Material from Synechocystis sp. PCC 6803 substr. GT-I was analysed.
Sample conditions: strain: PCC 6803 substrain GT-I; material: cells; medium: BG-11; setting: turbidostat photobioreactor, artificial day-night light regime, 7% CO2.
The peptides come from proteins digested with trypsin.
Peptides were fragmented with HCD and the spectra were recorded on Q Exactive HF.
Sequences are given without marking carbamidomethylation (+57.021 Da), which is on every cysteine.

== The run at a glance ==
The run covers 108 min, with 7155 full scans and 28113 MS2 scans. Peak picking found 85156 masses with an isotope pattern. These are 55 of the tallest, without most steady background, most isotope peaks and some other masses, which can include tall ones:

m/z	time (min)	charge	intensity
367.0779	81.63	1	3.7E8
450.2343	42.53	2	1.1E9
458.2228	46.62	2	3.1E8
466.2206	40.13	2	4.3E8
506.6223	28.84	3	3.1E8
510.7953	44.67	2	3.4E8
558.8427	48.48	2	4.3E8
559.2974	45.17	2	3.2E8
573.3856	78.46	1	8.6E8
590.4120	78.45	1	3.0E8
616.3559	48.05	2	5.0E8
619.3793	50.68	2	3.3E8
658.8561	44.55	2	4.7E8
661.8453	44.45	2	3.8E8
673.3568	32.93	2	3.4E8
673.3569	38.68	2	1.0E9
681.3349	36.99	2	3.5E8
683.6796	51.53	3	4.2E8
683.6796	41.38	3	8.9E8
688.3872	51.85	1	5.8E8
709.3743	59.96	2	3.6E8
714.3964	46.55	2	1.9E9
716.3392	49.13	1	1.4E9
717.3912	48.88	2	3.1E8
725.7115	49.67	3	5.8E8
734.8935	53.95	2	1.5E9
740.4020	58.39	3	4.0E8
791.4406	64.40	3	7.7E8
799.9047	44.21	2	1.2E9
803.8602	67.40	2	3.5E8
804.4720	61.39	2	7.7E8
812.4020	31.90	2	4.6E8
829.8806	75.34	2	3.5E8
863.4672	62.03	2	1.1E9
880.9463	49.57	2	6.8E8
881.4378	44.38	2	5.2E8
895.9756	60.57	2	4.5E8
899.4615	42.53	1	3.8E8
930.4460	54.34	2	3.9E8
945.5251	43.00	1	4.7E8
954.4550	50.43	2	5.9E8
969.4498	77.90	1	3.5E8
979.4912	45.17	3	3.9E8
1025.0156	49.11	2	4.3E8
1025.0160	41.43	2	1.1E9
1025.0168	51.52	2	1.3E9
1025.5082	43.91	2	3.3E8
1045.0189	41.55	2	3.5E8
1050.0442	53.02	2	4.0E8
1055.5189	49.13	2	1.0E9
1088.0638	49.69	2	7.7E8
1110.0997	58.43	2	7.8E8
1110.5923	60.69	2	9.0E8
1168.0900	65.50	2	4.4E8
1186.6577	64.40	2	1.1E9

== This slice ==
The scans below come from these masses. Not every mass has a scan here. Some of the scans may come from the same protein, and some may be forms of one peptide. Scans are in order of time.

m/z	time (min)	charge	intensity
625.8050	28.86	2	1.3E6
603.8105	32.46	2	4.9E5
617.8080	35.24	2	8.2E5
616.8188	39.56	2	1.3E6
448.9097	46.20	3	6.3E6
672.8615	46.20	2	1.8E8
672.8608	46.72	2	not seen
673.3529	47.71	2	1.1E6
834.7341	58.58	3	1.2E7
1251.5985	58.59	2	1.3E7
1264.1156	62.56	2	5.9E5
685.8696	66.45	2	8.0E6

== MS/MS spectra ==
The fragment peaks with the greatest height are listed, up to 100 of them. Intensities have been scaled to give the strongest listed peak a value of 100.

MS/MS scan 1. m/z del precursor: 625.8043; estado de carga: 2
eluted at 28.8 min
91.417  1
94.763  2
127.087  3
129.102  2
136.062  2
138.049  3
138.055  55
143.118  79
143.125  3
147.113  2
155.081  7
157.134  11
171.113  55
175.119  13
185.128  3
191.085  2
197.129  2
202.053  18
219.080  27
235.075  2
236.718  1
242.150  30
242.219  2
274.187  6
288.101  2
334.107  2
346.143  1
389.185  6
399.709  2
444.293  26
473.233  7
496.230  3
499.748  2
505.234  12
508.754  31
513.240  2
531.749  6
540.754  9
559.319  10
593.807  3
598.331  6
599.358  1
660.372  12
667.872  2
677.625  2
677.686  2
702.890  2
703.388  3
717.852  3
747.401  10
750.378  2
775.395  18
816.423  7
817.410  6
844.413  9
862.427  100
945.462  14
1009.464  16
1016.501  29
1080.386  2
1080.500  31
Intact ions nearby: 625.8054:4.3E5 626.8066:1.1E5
Top candidate: AVAM[+15.9949]SS[+27.9949]TDGLVR
Certainty: 55%
Alternatives: AVAM[+15.9949]S[+27.9949]STDGLVR (35%)
Too few site-determining ions to place the modification firmly.
Source protein: ATP synthase subunit beta (atpD, P26527)
Labelled peaks, taking the likeliest candidate: {"175.119": "y1", "274.187": "y2", "444.293": "y4", "559.319": "y5", "660.372": "y6", "775.395": "y7", "862.427": "y8", "1009.464": "y9", "505.234": "y9²⁺", "1080.500": "y10", "540.754": "y10²⁺", "171.113": "b2", "242.150": "b3", "389.185": "b4", "844.413": "y8-H2O", "945.462": "y9-CH4SO", "473.233": "y9-CH4SO²⁺", "496.230": "y9-H2O²⁺", "1016.501": "y10-CH4SO", "508.754": "y10-CH4SO²⁺", "531.749": "y10-H2O²⁺", "143.118": "a2", "593.807": "precursor-CH4SO²⁺", "191.085": "internal AM[+15.9949]-CO", "219.080": "internal AM[+15.9949]", "235.075": "internal M[+15.9949]S"}

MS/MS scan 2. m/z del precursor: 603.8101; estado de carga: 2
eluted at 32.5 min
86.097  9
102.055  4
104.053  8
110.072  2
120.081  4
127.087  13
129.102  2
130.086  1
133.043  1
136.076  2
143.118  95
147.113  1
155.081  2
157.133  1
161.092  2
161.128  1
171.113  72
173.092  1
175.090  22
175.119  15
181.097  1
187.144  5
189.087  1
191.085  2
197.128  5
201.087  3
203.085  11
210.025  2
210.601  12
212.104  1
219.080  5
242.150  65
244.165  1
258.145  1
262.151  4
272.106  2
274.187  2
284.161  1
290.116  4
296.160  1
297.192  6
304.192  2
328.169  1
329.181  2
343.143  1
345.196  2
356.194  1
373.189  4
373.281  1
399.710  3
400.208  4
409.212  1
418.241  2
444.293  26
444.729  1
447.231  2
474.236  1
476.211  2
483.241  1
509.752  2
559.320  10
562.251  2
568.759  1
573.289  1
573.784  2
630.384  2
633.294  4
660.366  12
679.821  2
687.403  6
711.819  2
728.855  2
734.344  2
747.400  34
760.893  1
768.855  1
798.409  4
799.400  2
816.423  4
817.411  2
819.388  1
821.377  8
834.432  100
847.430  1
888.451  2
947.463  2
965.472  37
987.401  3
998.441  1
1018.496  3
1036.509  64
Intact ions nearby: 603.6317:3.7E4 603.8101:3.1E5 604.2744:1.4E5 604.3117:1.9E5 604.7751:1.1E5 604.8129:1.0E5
Top candidate: AVAMSSTDGLVR
Certainty: 99%
Source protein: ATP synthase subunit beta (atpD, P26527)
Labelled peaks: {"175.119": "y1", "274.187": "y2", "444.293": "y4", "559.320": "y5", "660.366": "y6", "747.400": "y7", "834.432": "y8", "965.472": "y9", "483.241": "y9²⁺", "1036.509": "y10", "171.113": "b2", "242.150": "b3", "373.189": "b4", "816.423": "y8-H2O", "817.411": "y8-NH3", "947.463": "y9-H2O", "474.236": "y9-H2O²⁺", "1018.496": "y10-H2O", "509.752": "y10-H2O²⁺", "143.118": "a2", "345.196": "a4", "161.092": "internal ST-CO", "175.090": "internal AM-CO", "189.087": "internal ST", "191.085": "internal MS-CO", "203.085": "internal AM", "219.080": "internal MS", "272.106": "internal AMS-H2O", "290.116": "internal AMS", "86.097": "immonium L/I", "104.053": "immonium M"}

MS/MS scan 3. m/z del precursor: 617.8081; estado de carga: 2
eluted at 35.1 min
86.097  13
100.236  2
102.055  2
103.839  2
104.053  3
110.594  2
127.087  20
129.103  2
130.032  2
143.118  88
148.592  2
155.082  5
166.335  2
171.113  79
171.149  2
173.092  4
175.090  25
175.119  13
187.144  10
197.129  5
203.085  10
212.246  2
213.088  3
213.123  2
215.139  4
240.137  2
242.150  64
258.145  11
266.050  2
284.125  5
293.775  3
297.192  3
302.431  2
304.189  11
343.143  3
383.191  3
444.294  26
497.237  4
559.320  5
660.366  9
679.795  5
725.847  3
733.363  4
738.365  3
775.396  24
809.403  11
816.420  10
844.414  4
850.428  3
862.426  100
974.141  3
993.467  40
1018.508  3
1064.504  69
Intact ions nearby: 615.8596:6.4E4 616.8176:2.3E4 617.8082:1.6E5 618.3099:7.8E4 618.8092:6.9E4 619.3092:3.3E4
Compared with scan 2, the neutral mass is about 28.00 Da heavier. The peaks in common include scan 2's b2, b3, y1, y4, y5 and y6. Moved by the same mass, divided by the ion's charge: that scan's y7 to 775.396, y8 to 862.426, y9 to 993.467, y9²⁺ to 497.237, y10 to 1064.504.
Top candidate: AVAMSS[+27.9949]TDGLVR
Certainty: 90%
Source protein: ATP synthase subunit beta (atpD, P26527)
Labelled peaks: {"175.119": "y1", "444.294": "y4", "559.320": "y5", "660.366": "y6", "775.396": "y7", "862.426": "y8", "993.467": "y9", "497.237": "y9²⁺", "1064.504": "y10", "171.113": "b2", "242.150": "b3", "844.414": "y8-H2O", "143.118": "a2", "175.090": "internal AM-CO", "203.085": "internal AM", "86.097": "immonium L/I", "104.053": "immonium M"}

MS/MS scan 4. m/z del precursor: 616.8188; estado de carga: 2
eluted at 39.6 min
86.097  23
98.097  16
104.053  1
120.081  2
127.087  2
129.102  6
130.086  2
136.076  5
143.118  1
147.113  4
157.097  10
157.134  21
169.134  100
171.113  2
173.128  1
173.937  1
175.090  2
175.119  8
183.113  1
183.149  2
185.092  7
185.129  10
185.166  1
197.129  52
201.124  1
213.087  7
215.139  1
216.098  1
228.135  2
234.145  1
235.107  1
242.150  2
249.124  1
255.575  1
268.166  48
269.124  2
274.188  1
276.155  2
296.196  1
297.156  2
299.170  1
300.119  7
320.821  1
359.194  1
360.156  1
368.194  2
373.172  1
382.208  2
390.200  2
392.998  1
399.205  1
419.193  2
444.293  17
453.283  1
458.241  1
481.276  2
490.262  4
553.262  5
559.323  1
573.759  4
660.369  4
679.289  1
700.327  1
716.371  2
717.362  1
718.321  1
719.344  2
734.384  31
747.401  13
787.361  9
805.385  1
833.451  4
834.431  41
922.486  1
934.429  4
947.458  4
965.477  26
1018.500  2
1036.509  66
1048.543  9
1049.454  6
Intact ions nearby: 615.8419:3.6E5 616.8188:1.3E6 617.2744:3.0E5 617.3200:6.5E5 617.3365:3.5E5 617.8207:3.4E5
Compared with scan 2, this peptide measures about 26.02 Da heavier. Recurring here: that scan's y2, y4, y5, y6, y7, y8, y9 and y10. Moved by the same mass: scan 2's b2 to 197.129, b3 to 268.166, b4 to 399.205.
Top candidate: [+26.0157]-AVAMSSTDGLVR
Certainty: 80%
Alternatives: another sequence or form (20%)
Source protein: ATP synthase subunit beta (atpD, P26527), if the peptide is right
Labelled peaks: {"175.119": "y1", "274.188": "y2", "444.293": "y4", "559.323": "y5", "660.369": "y6", "747.401": "y7", "834.431": "y8", "965.477": "y9", "1036.509": "y10", "197.129": "b2", "268.166": "b3", "399.205": "b4", "947.458": "y9-H2O", "1018.500": "y10-H2O", "169.134": "a2", "143.118": "internal VA-CO", "171.113": "internal VA", "86.097": "immonium L/I", "104.053": "immonium M"}

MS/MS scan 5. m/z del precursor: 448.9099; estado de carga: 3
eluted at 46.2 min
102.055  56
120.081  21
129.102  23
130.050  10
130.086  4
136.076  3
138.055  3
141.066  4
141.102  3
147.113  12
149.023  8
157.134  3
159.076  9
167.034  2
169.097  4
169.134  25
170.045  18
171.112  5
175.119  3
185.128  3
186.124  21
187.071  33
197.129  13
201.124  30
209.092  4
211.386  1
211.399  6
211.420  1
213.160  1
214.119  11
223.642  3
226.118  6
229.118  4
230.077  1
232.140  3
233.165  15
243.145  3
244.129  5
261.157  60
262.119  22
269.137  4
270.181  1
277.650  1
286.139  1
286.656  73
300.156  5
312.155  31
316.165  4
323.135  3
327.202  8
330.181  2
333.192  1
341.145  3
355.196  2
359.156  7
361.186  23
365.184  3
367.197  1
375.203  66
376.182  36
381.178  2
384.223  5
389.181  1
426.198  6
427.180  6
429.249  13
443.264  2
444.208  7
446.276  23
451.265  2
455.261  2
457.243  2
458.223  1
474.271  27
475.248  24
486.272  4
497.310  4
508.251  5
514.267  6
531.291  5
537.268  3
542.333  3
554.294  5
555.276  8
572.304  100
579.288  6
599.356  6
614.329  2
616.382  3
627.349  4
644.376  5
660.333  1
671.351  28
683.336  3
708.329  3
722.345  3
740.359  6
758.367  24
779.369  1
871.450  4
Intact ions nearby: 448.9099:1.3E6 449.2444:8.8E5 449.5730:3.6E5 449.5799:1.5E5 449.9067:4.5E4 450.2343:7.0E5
Top candidate: IFNVLGEPVDNK
Certainty: 99%
Source protein: ATP synthase subunit beta (atpD, P26527)
Labelled peaks: {"147.113": "y1", "376.182": "y3", "475.248": "y4", "572.304": "y5", "286.656": "y5²⁺", "758.367": "y7", "871.450": "y8", "261.157": "b2", "375.203": "b3", "474.271": "b4", "644.376": "b6", "129.102": "y1-H2O", "130.086": "y1-NH3", "243.145": "y2-H2O", "244.129": "y2-NH3", "359.156": "y3-NH3", "458.223": "y4-NH3", "554.294": "y5-H2O", "555.276": "y5-NH3", "277.650": "y5-H2O²⁺", "683.336": "y6-H2O", "740.359": "y7-H2O", "457.243": "b4-NH3", "627.349": "b6-NH3", "233.165": "a2", "446.276": "a4", "616.382": "a6", "159.076": "internal GE-CO", "169.134": "internal PV-CO", "171.112": "internal LG", "186.124": "internal NV-CO", "187.071": "internal GE", "197.129": "internal PV", "213.160": "internal VL", "214.119": "internal NV", "230.077": "internal DN", "262.119": "internal FN", "270.181": "internal VLG", "300.156": "internal LGE", "312.155": "internal PVD", "327.202": "internal NVL", "361.186": "internal FNV", "384.223": "internal NVLG", "426.198": "internal PVDN", "102.055": "immonium E", "120.081": "immonium F"}

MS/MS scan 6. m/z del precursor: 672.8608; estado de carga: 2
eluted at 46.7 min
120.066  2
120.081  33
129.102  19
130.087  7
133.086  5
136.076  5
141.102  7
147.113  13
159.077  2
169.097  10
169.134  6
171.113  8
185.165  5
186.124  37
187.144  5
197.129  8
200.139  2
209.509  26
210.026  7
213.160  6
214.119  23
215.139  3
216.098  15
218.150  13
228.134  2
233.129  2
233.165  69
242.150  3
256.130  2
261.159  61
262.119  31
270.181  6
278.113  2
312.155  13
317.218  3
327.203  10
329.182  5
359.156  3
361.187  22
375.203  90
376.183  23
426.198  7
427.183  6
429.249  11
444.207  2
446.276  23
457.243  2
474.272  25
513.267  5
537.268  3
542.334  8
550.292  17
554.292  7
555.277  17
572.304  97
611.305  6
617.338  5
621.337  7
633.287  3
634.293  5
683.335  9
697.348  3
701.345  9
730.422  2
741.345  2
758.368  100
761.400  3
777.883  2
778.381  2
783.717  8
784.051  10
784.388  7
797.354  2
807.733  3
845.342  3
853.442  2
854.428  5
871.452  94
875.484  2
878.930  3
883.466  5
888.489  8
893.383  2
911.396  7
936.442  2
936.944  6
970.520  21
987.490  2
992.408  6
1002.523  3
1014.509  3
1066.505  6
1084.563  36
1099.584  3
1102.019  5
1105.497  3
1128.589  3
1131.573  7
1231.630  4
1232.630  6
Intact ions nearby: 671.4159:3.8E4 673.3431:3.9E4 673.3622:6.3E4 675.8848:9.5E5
Same neutral mass as scan 5, in a different charge state. The peaks in common include that scan's b2, b3, b4, y1, y3, y5, y7 and y8.
Top candidate: IFNVLGEPVDNK
Certainty: 99%
Source protein: ATP synthase subunit beta (atpD, P26527)
Labelled peaks: {"147.113": "y1", "376.183": "y3", "572.304": "y5", "701.345": "y6", "758.368": "y7", "871.452": "y8", "970.520": "y9", "1231.630": "y11", "261.159": "b2", "375.203": "b3", "474.272": "b4", "1084.563": "b10", "129.102": "y1-H2O", "130.087": "y1-NH3", "359.156": "y3-NH3", "554.292": "y5-H2O", "555.277": "y5-NH3", "683.335": "y6-H2O", "741.345": "y7-NH3", "854.428": "y8-NH3", "457.243": "b4-NH3", "853.442": "b8-NH3", "233.165": "a2", "446.276": "a4", "169.134": "internal PV-CO", "171.113": "internal LG", "185.165": "internal VL-CO", "186.124": "internal NV-CO", "197.129": "internal PV", "213.160": "internal VL", "214.119": "internal NV", "262.119": "internal FN", "270.181": "internal VLG", "312.155": "internal PVD", "327.203": "internal NVL", "361.187": "internal FNV", "426.198": "internal PVDN", "120.081": "immonium F", "1232.630": "y11+i"}

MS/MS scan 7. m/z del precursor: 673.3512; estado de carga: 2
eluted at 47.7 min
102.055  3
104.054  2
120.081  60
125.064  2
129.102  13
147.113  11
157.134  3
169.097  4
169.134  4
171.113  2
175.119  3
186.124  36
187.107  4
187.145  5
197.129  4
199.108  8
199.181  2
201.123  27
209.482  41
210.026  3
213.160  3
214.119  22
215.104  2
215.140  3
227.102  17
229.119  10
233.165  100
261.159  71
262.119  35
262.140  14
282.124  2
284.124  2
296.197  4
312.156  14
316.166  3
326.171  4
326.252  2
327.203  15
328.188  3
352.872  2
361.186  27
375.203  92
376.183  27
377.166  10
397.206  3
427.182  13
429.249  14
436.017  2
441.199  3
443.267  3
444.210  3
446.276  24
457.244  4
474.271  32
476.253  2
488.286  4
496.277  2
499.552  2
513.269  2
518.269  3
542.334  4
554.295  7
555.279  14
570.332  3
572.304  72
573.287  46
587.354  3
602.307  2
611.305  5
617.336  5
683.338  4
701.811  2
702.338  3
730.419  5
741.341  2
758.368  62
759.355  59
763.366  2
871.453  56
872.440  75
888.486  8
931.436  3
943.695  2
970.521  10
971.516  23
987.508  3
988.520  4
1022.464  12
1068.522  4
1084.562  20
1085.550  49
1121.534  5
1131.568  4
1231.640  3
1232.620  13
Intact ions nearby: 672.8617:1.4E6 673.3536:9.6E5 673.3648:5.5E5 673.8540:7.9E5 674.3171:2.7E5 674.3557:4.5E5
Relative to scan 5, the neutral mass is about 0.98 Da heavier. The peaks in common include scan 5's b2, b3, b4 and y1. Moved by the same mass: that scan's y3 to 377.166, y5 to 573.287, y7 to 759.355, y8 to 872.440.
Top candidate: IFNVLGEPVDN[+0.9840]K
Certainty: 99%
Source protein: ATP synthase subunit beta (atpD, P26527)
Labelled peaks: {"147.113": "y1", "262.140": "y2", "377.166": "y3", "573.287": "y5", "702.338": "y6", "759.355": "y7", "872.440": "y8", "971.516": "y9", "1085.550": "y10", "1232.620": "y11", "261.159": "b2", "375.203": "b3", "474.271": "b4", "587.354": "b5", "1084.562": "b10", "129.102": "y1-H2O", "555.279": "y5-H2O", "741.341": "y7-H2O", "1068.522": "y10-NH3", "457.244": "b4-NH3", "570.332": "b5-NH3", "233.165": "a2", "446.276": "a4", "169.134": "internal PV-CO", "171.113": "internal LG", "186.124": "internal NV-CO", "187.107": "internal VD-CO", "197.129": "internal PV", "199.108": "internal EP-CO", "213.160": "internal VL", "214.119": "internal NV", "215.104": "internal VD", "227.102": "internal EP", "262.119": "internal FN", "284.124": "internal GEP", "312.156": "internal PVD", "326.171": "internal EPV", "327.203": "internal NVL", "361.186": "internal FNV", "397.206": "internal LGEP", "427.182": "internal PVDN[+0.9840]", "441.199": "internal EPVD", "102.055": "immonium E", "120.081": "immonium F"}

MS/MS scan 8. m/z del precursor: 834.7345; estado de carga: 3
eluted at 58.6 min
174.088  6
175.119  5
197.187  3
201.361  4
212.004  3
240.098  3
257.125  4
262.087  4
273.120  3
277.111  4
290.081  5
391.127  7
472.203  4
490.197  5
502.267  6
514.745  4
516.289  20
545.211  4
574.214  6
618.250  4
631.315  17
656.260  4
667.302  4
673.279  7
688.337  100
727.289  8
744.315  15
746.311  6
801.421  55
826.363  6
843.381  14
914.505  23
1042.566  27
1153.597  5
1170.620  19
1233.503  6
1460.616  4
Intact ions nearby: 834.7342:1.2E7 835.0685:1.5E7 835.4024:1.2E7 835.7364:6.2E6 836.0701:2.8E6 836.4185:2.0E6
Top candidate: NSAGN[+0.9840]EVAVTCEVQQLLGDNQVR
Certainty: 90%
Source protein: ATP synthase subunit beta (atpD, P26527)
Labelled peaks: {"175.119": "y1", "516.289": "y4", "631.315": "y5", "688.337": "y6", "801.421": "y7", "914.505": "y8", "1042.566": "y9", "1170.620": "y10", "273.120": "b3", "574.214": "b6", "673.279": "b7", "744.315": "b8", "843.381": "b9", "1233.503": "b12", "1153.597": "y10-NH3", "727.289": "b8-NH3", "826.363": "b9-NH3", "174.088": "a2", "257.125": "internal QQ", "262.087": "internal TC", "290.081": "internal CE", "391.127": "internal TCE", "490.197": "internal VTCE"}

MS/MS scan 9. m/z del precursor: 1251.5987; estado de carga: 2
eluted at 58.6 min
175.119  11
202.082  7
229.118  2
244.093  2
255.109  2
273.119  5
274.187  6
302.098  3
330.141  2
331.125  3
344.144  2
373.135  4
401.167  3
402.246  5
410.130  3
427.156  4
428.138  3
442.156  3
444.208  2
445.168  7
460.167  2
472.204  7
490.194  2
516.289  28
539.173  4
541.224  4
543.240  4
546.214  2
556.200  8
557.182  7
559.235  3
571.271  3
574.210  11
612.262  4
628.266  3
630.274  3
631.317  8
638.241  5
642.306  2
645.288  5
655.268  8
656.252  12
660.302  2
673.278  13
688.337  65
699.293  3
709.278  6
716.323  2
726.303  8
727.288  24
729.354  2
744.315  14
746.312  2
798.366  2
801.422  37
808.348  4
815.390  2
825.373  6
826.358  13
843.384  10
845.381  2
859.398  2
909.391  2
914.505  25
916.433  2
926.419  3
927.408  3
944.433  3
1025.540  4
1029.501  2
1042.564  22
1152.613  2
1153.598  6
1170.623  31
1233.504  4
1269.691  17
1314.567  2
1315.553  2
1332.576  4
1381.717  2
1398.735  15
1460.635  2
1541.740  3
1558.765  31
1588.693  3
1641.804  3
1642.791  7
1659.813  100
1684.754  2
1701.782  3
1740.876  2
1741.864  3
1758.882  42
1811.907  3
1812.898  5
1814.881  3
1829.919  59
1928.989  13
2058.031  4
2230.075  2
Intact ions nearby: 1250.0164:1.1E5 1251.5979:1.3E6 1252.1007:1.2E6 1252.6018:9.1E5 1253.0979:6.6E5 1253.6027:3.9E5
Same neutral mass as scan 8, at another charge and at about the same time. Shared peaks include that scan's y1, y4, y5, y6, y7, y8, y9 and y10.
Top candidate: NSAGN[+0.9840]EVAVTCEVQQLLGDNQVR
Certainty: 95%
Source protein: ATP synthase subunit beta (atpD, P26527)
Labelled peaks: {"175.119": "y1", "274.187": "y2", "402.246": "y3", "516.289": "y4", "631.317": "y5", "688.337": "y6", "801.422": "y7", "914.505": "y8", "1042.564": "y9", "1170.623": "y10", "1269.691": "y11", "1398.735": "y12", "1558.765": "y13", "1659.813": "y14", "1758.882": "y15", "1829.919": "y16", "1928.989": "y17", "2058.031": "y18", "2230.075": "y20", "202.082": "b2", "273.119": "b3", "330.141": "b4", "445.168": "b5", "574.210": "b6", "673.278": "b7", "744.315": "b8", "843.384": "b9", "944.433": "b10", "1233.504": "b12", "1332.576": "b13", "1460.635": "b14", "1588.693": "b15", "1701.782": "b16", "1025.540": "y9-NH3", "1152.613": "y10-H2O", "1153.598": "y10-NH3", "1381.717": "y12-NH3", "1541.740": "y13-NH3", "1641.804": "y14-H2O", "1642.791": "y14-NH3", "1740.876": "y15-H2O", "1741.864": "y15-NH3", "1811.907": "y16-H2O", "1812.898": "y16-NH3", "255.109": "b3-H2O", "427.156": "b5-H2O", "428.138": "b5-NH3", "556.200": "b6-H2O", "557.182": "b6-NH3", "655.268": "b7-H2O", "656.252": "b7-NH3", "726.303": "b8-H2O", "727.288": "b8-NH3", "825.373": "b9-H2O", "826.358": "b9-NH3", "926.419": "b10-H2O", "927.408": "b10-NH3", "1314.567": "b13-H2O", "1315.553": "b13-NH3", "1684.754": "b16-NH3", "546.214": "a6", "645.288": "a7", "716.323": "a8", "815.390": "a9", "916.433": "a10", "229.118": "internal EV", "244.093": "internal AGN[+0.9840]", "302.098": "internal GN[+0.9840]E", "331.125": "internal SAGN[+0.9840]", "344.144": "internal N[+0.9840]EV", "373.135": "internal AGN[+0.9840]E", "401.167": "internal GN[+0.9840]EV", "490.194": "internal VTCE"}

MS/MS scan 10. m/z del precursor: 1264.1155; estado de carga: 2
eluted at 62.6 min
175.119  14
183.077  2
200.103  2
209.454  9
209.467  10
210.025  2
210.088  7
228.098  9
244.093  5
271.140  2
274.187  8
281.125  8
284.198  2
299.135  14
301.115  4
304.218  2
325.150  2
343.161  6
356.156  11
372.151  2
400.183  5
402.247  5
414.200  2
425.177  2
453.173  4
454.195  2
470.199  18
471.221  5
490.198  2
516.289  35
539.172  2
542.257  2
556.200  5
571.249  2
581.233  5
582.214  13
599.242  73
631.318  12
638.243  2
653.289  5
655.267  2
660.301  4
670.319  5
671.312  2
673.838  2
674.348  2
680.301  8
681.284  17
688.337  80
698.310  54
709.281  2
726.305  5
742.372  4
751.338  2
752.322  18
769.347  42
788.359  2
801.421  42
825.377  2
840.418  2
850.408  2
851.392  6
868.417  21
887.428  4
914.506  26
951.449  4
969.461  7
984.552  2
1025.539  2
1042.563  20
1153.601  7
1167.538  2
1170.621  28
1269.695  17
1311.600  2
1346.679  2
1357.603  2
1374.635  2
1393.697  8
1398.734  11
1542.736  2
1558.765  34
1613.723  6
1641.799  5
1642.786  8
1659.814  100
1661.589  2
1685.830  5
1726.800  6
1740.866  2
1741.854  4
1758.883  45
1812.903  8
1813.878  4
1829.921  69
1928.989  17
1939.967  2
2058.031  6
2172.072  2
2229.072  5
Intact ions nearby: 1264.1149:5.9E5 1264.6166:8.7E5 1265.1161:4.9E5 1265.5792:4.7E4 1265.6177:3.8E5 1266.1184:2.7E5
Compared with scan 9, the neutral mass is about 25.03 Da heavier. Shared peaks include that scan's y11, y12, y13, y14, y15, y16, y17 and y18. Shifted by that mass: that scan's b5 to 470.199, b6 to 599.242, b7 to 698.310, b8 to 769.347, b9 to 868.417.
Top candidate: [+26.0157]-NSAGNEVAVTCEVQQLLGDNQVR
Certainty: 60%
Alternatives: another sequence or form (40%)
Source protein: ATP synthase subunit beta (atpD, P26527), if the peptide is right
Labelled peaks: {"175.119": "y1", "274.187": "y2", "402.247": "y3", "516.289": "y4", "631.318": "y5", "688.337": "y6", "801.421": "y7", "914.506": "y8", "1042.563": "y9", "1170.621": "y10", "1269.695": "y11", "1398.734": "y12", "1558.765": "y13", "1659.814": "y14", "1758.883": "y15", "1829.921": "y16", "1928.989": "y17", "2058.031": "y18", "2172.072": "y19", "228.098": "b2", "299.135": "b3", "356.156": "b4", "470.199": "b5", "599.242": "b6", "698.310": "b7", "769.347": "b8", "868.417": "b9", "969.461": "b10", "1357.603": "b13", "1613.723": "b15", "1726.800": "b16", "671.312": "y6-NH3", "1025.539": "y9-NH3", "1153.601": "y10-NH3", "1641.799": "y14-H2O", "1642.786": "y14-NH3", "1740.866": "y15-H2O", "1741.854": "y15-NH3", "1812.903": "y16-NH3", "210.088": "b2-H2O", "281.125": "b3-H2O", "453.173": "b5-NH3", "581.233": "b6-H2O", "582.214": "b6-NH3", "680.301": "b7-H2O", "681.284": "b7-NH3", "751.338": "b8-H2O", "752.322": "b8-NH3", "850.408": "b9-H2O", "851.392": "b9-NH3", "951.449": "b10-H2O", "200.103": "a2", "271.140": "a3", "571.249": "a6", "670.319": "a7", "840.418": "a9", "244.093": "internal NE", "284.198": "internal LLG", "301.115": "internal GNE", "325.150": "internal NEV-H2O", "343.161": "internal NEV", "372.151": "internal AGNE", "400.183": "internal GNEV", "414.200": "internal NEVA", "490.198": "internal VTCE"}

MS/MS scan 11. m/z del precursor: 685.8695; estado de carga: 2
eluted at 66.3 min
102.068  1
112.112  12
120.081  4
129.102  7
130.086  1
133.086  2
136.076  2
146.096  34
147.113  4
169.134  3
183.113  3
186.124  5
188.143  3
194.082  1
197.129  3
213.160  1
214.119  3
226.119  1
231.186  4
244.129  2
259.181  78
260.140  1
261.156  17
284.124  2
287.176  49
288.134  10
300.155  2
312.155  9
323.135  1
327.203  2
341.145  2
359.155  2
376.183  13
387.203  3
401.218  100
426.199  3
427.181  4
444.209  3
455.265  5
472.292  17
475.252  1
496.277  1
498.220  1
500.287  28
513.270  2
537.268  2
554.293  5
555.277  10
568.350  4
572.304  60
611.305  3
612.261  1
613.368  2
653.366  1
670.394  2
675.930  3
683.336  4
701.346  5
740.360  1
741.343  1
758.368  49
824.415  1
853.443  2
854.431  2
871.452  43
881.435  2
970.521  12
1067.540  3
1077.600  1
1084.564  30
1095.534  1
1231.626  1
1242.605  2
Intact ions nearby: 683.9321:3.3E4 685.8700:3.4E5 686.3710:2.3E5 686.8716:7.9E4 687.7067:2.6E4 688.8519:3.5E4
Compared with scan 5, this peptide measures about 26.02 Da heavier. The peaks in common include that scan's y1, y3, y4, y5, y7 and y8. Moved by the same mass: that scan's b2 to 287.176, b3 to 401.218, b4 to 500.287, b6 to 670.394.
Top candidate: [+26.0157]-IFNVLGEPVDNK
Certainty: 90%
Source protein: ATP synthase subunit beta (atpD, P26527)
Labelled peaks: {"147.113": "y1", "261.156": "y2", "376.183": "y3", "475.252": "y4", "572.304": "y5", "701.346": "y6", "758.368": "y7", "871.452": "y8", "970.521": "y9", "1084.564": "y10", "1231.626": "y11", "287.176": "b2", "401.218": "b3", "500.287": "b4", "613.368": "b5", "670.394": "b6", "129.102": "y1-H2O", "130.086": "y1-NH3", "244.129": "y2-NH3", "359.155": "y3-NH3", "554.293": "y5-H2O", "555.277": "y5-NH3", "683.336": "y6-H2O", "740.360": "y7-H2O", "741.343": "y7-NH3", "853.443": "y8-H2O", "854.431": "y8-NH3", "1067.540": "y10-NH3", "653.366": "b6-NH3", "112.112": "a1", "259.181": "a2", "472.292": "a4", "169.134": "internal PV-CO", "186.124": "internal NV-CO", "197.129": "internal PV", "213.160": "internal VL", "214.119": "internal NV", "284.124": "internal GEP", "300.155": "internal LGE", "312.155": "internal PVD", "327.203": "internal NVL", "426.199": "internal PVDN", "120.081": "immonium F"}

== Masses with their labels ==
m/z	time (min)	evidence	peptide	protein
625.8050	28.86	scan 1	AVAM[+15.9949]SS[+27.9949]TDGLVR (site uncertain)	atpD
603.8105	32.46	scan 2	AVAMSSTDGLVR	atpD
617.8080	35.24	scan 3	AVAMSS[+27.9949]TDGLVR	atpD
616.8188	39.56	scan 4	[+26.0157]-AVAMSSTDGLVR (uncertain)	atpD, if the peptide is right
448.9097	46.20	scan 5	IFNVLGEPVDNK	atpD
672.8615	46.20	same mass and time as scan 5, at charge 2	IFNVLGEPVDNK	atpD
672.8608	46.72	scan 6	IFNVLGEPVDNK	atpD
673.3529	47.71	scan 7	IFNVLGEPVDN[+0.9840]K	atpD
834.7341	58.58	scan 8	NSAGN[+0.9840]EVAVTCEVQQLLGDNQVR	atpD
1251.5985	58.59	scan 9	NSAGN[+0.9840]EVAVTCEVQQLLGDNQVR	atpD
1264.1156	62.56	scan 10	[+26.0157]-NSAGNEVAVTCEVQQLLGDNQVR (uncertain)	atpD, if the peptide is right
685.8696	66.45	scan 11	[+26.0157]-IFNVLGEPVDNK	atpD

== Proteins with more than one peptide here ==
- Scans 1, 2, 3, 5, 6, 7, 8, 9 and 11: 3 peptides of ATP synthase subunit beta (atpD, P26527). These scans cover residues 43-77 and 100-111 of its 483 residues. Scans 4 and 10 may belong here too.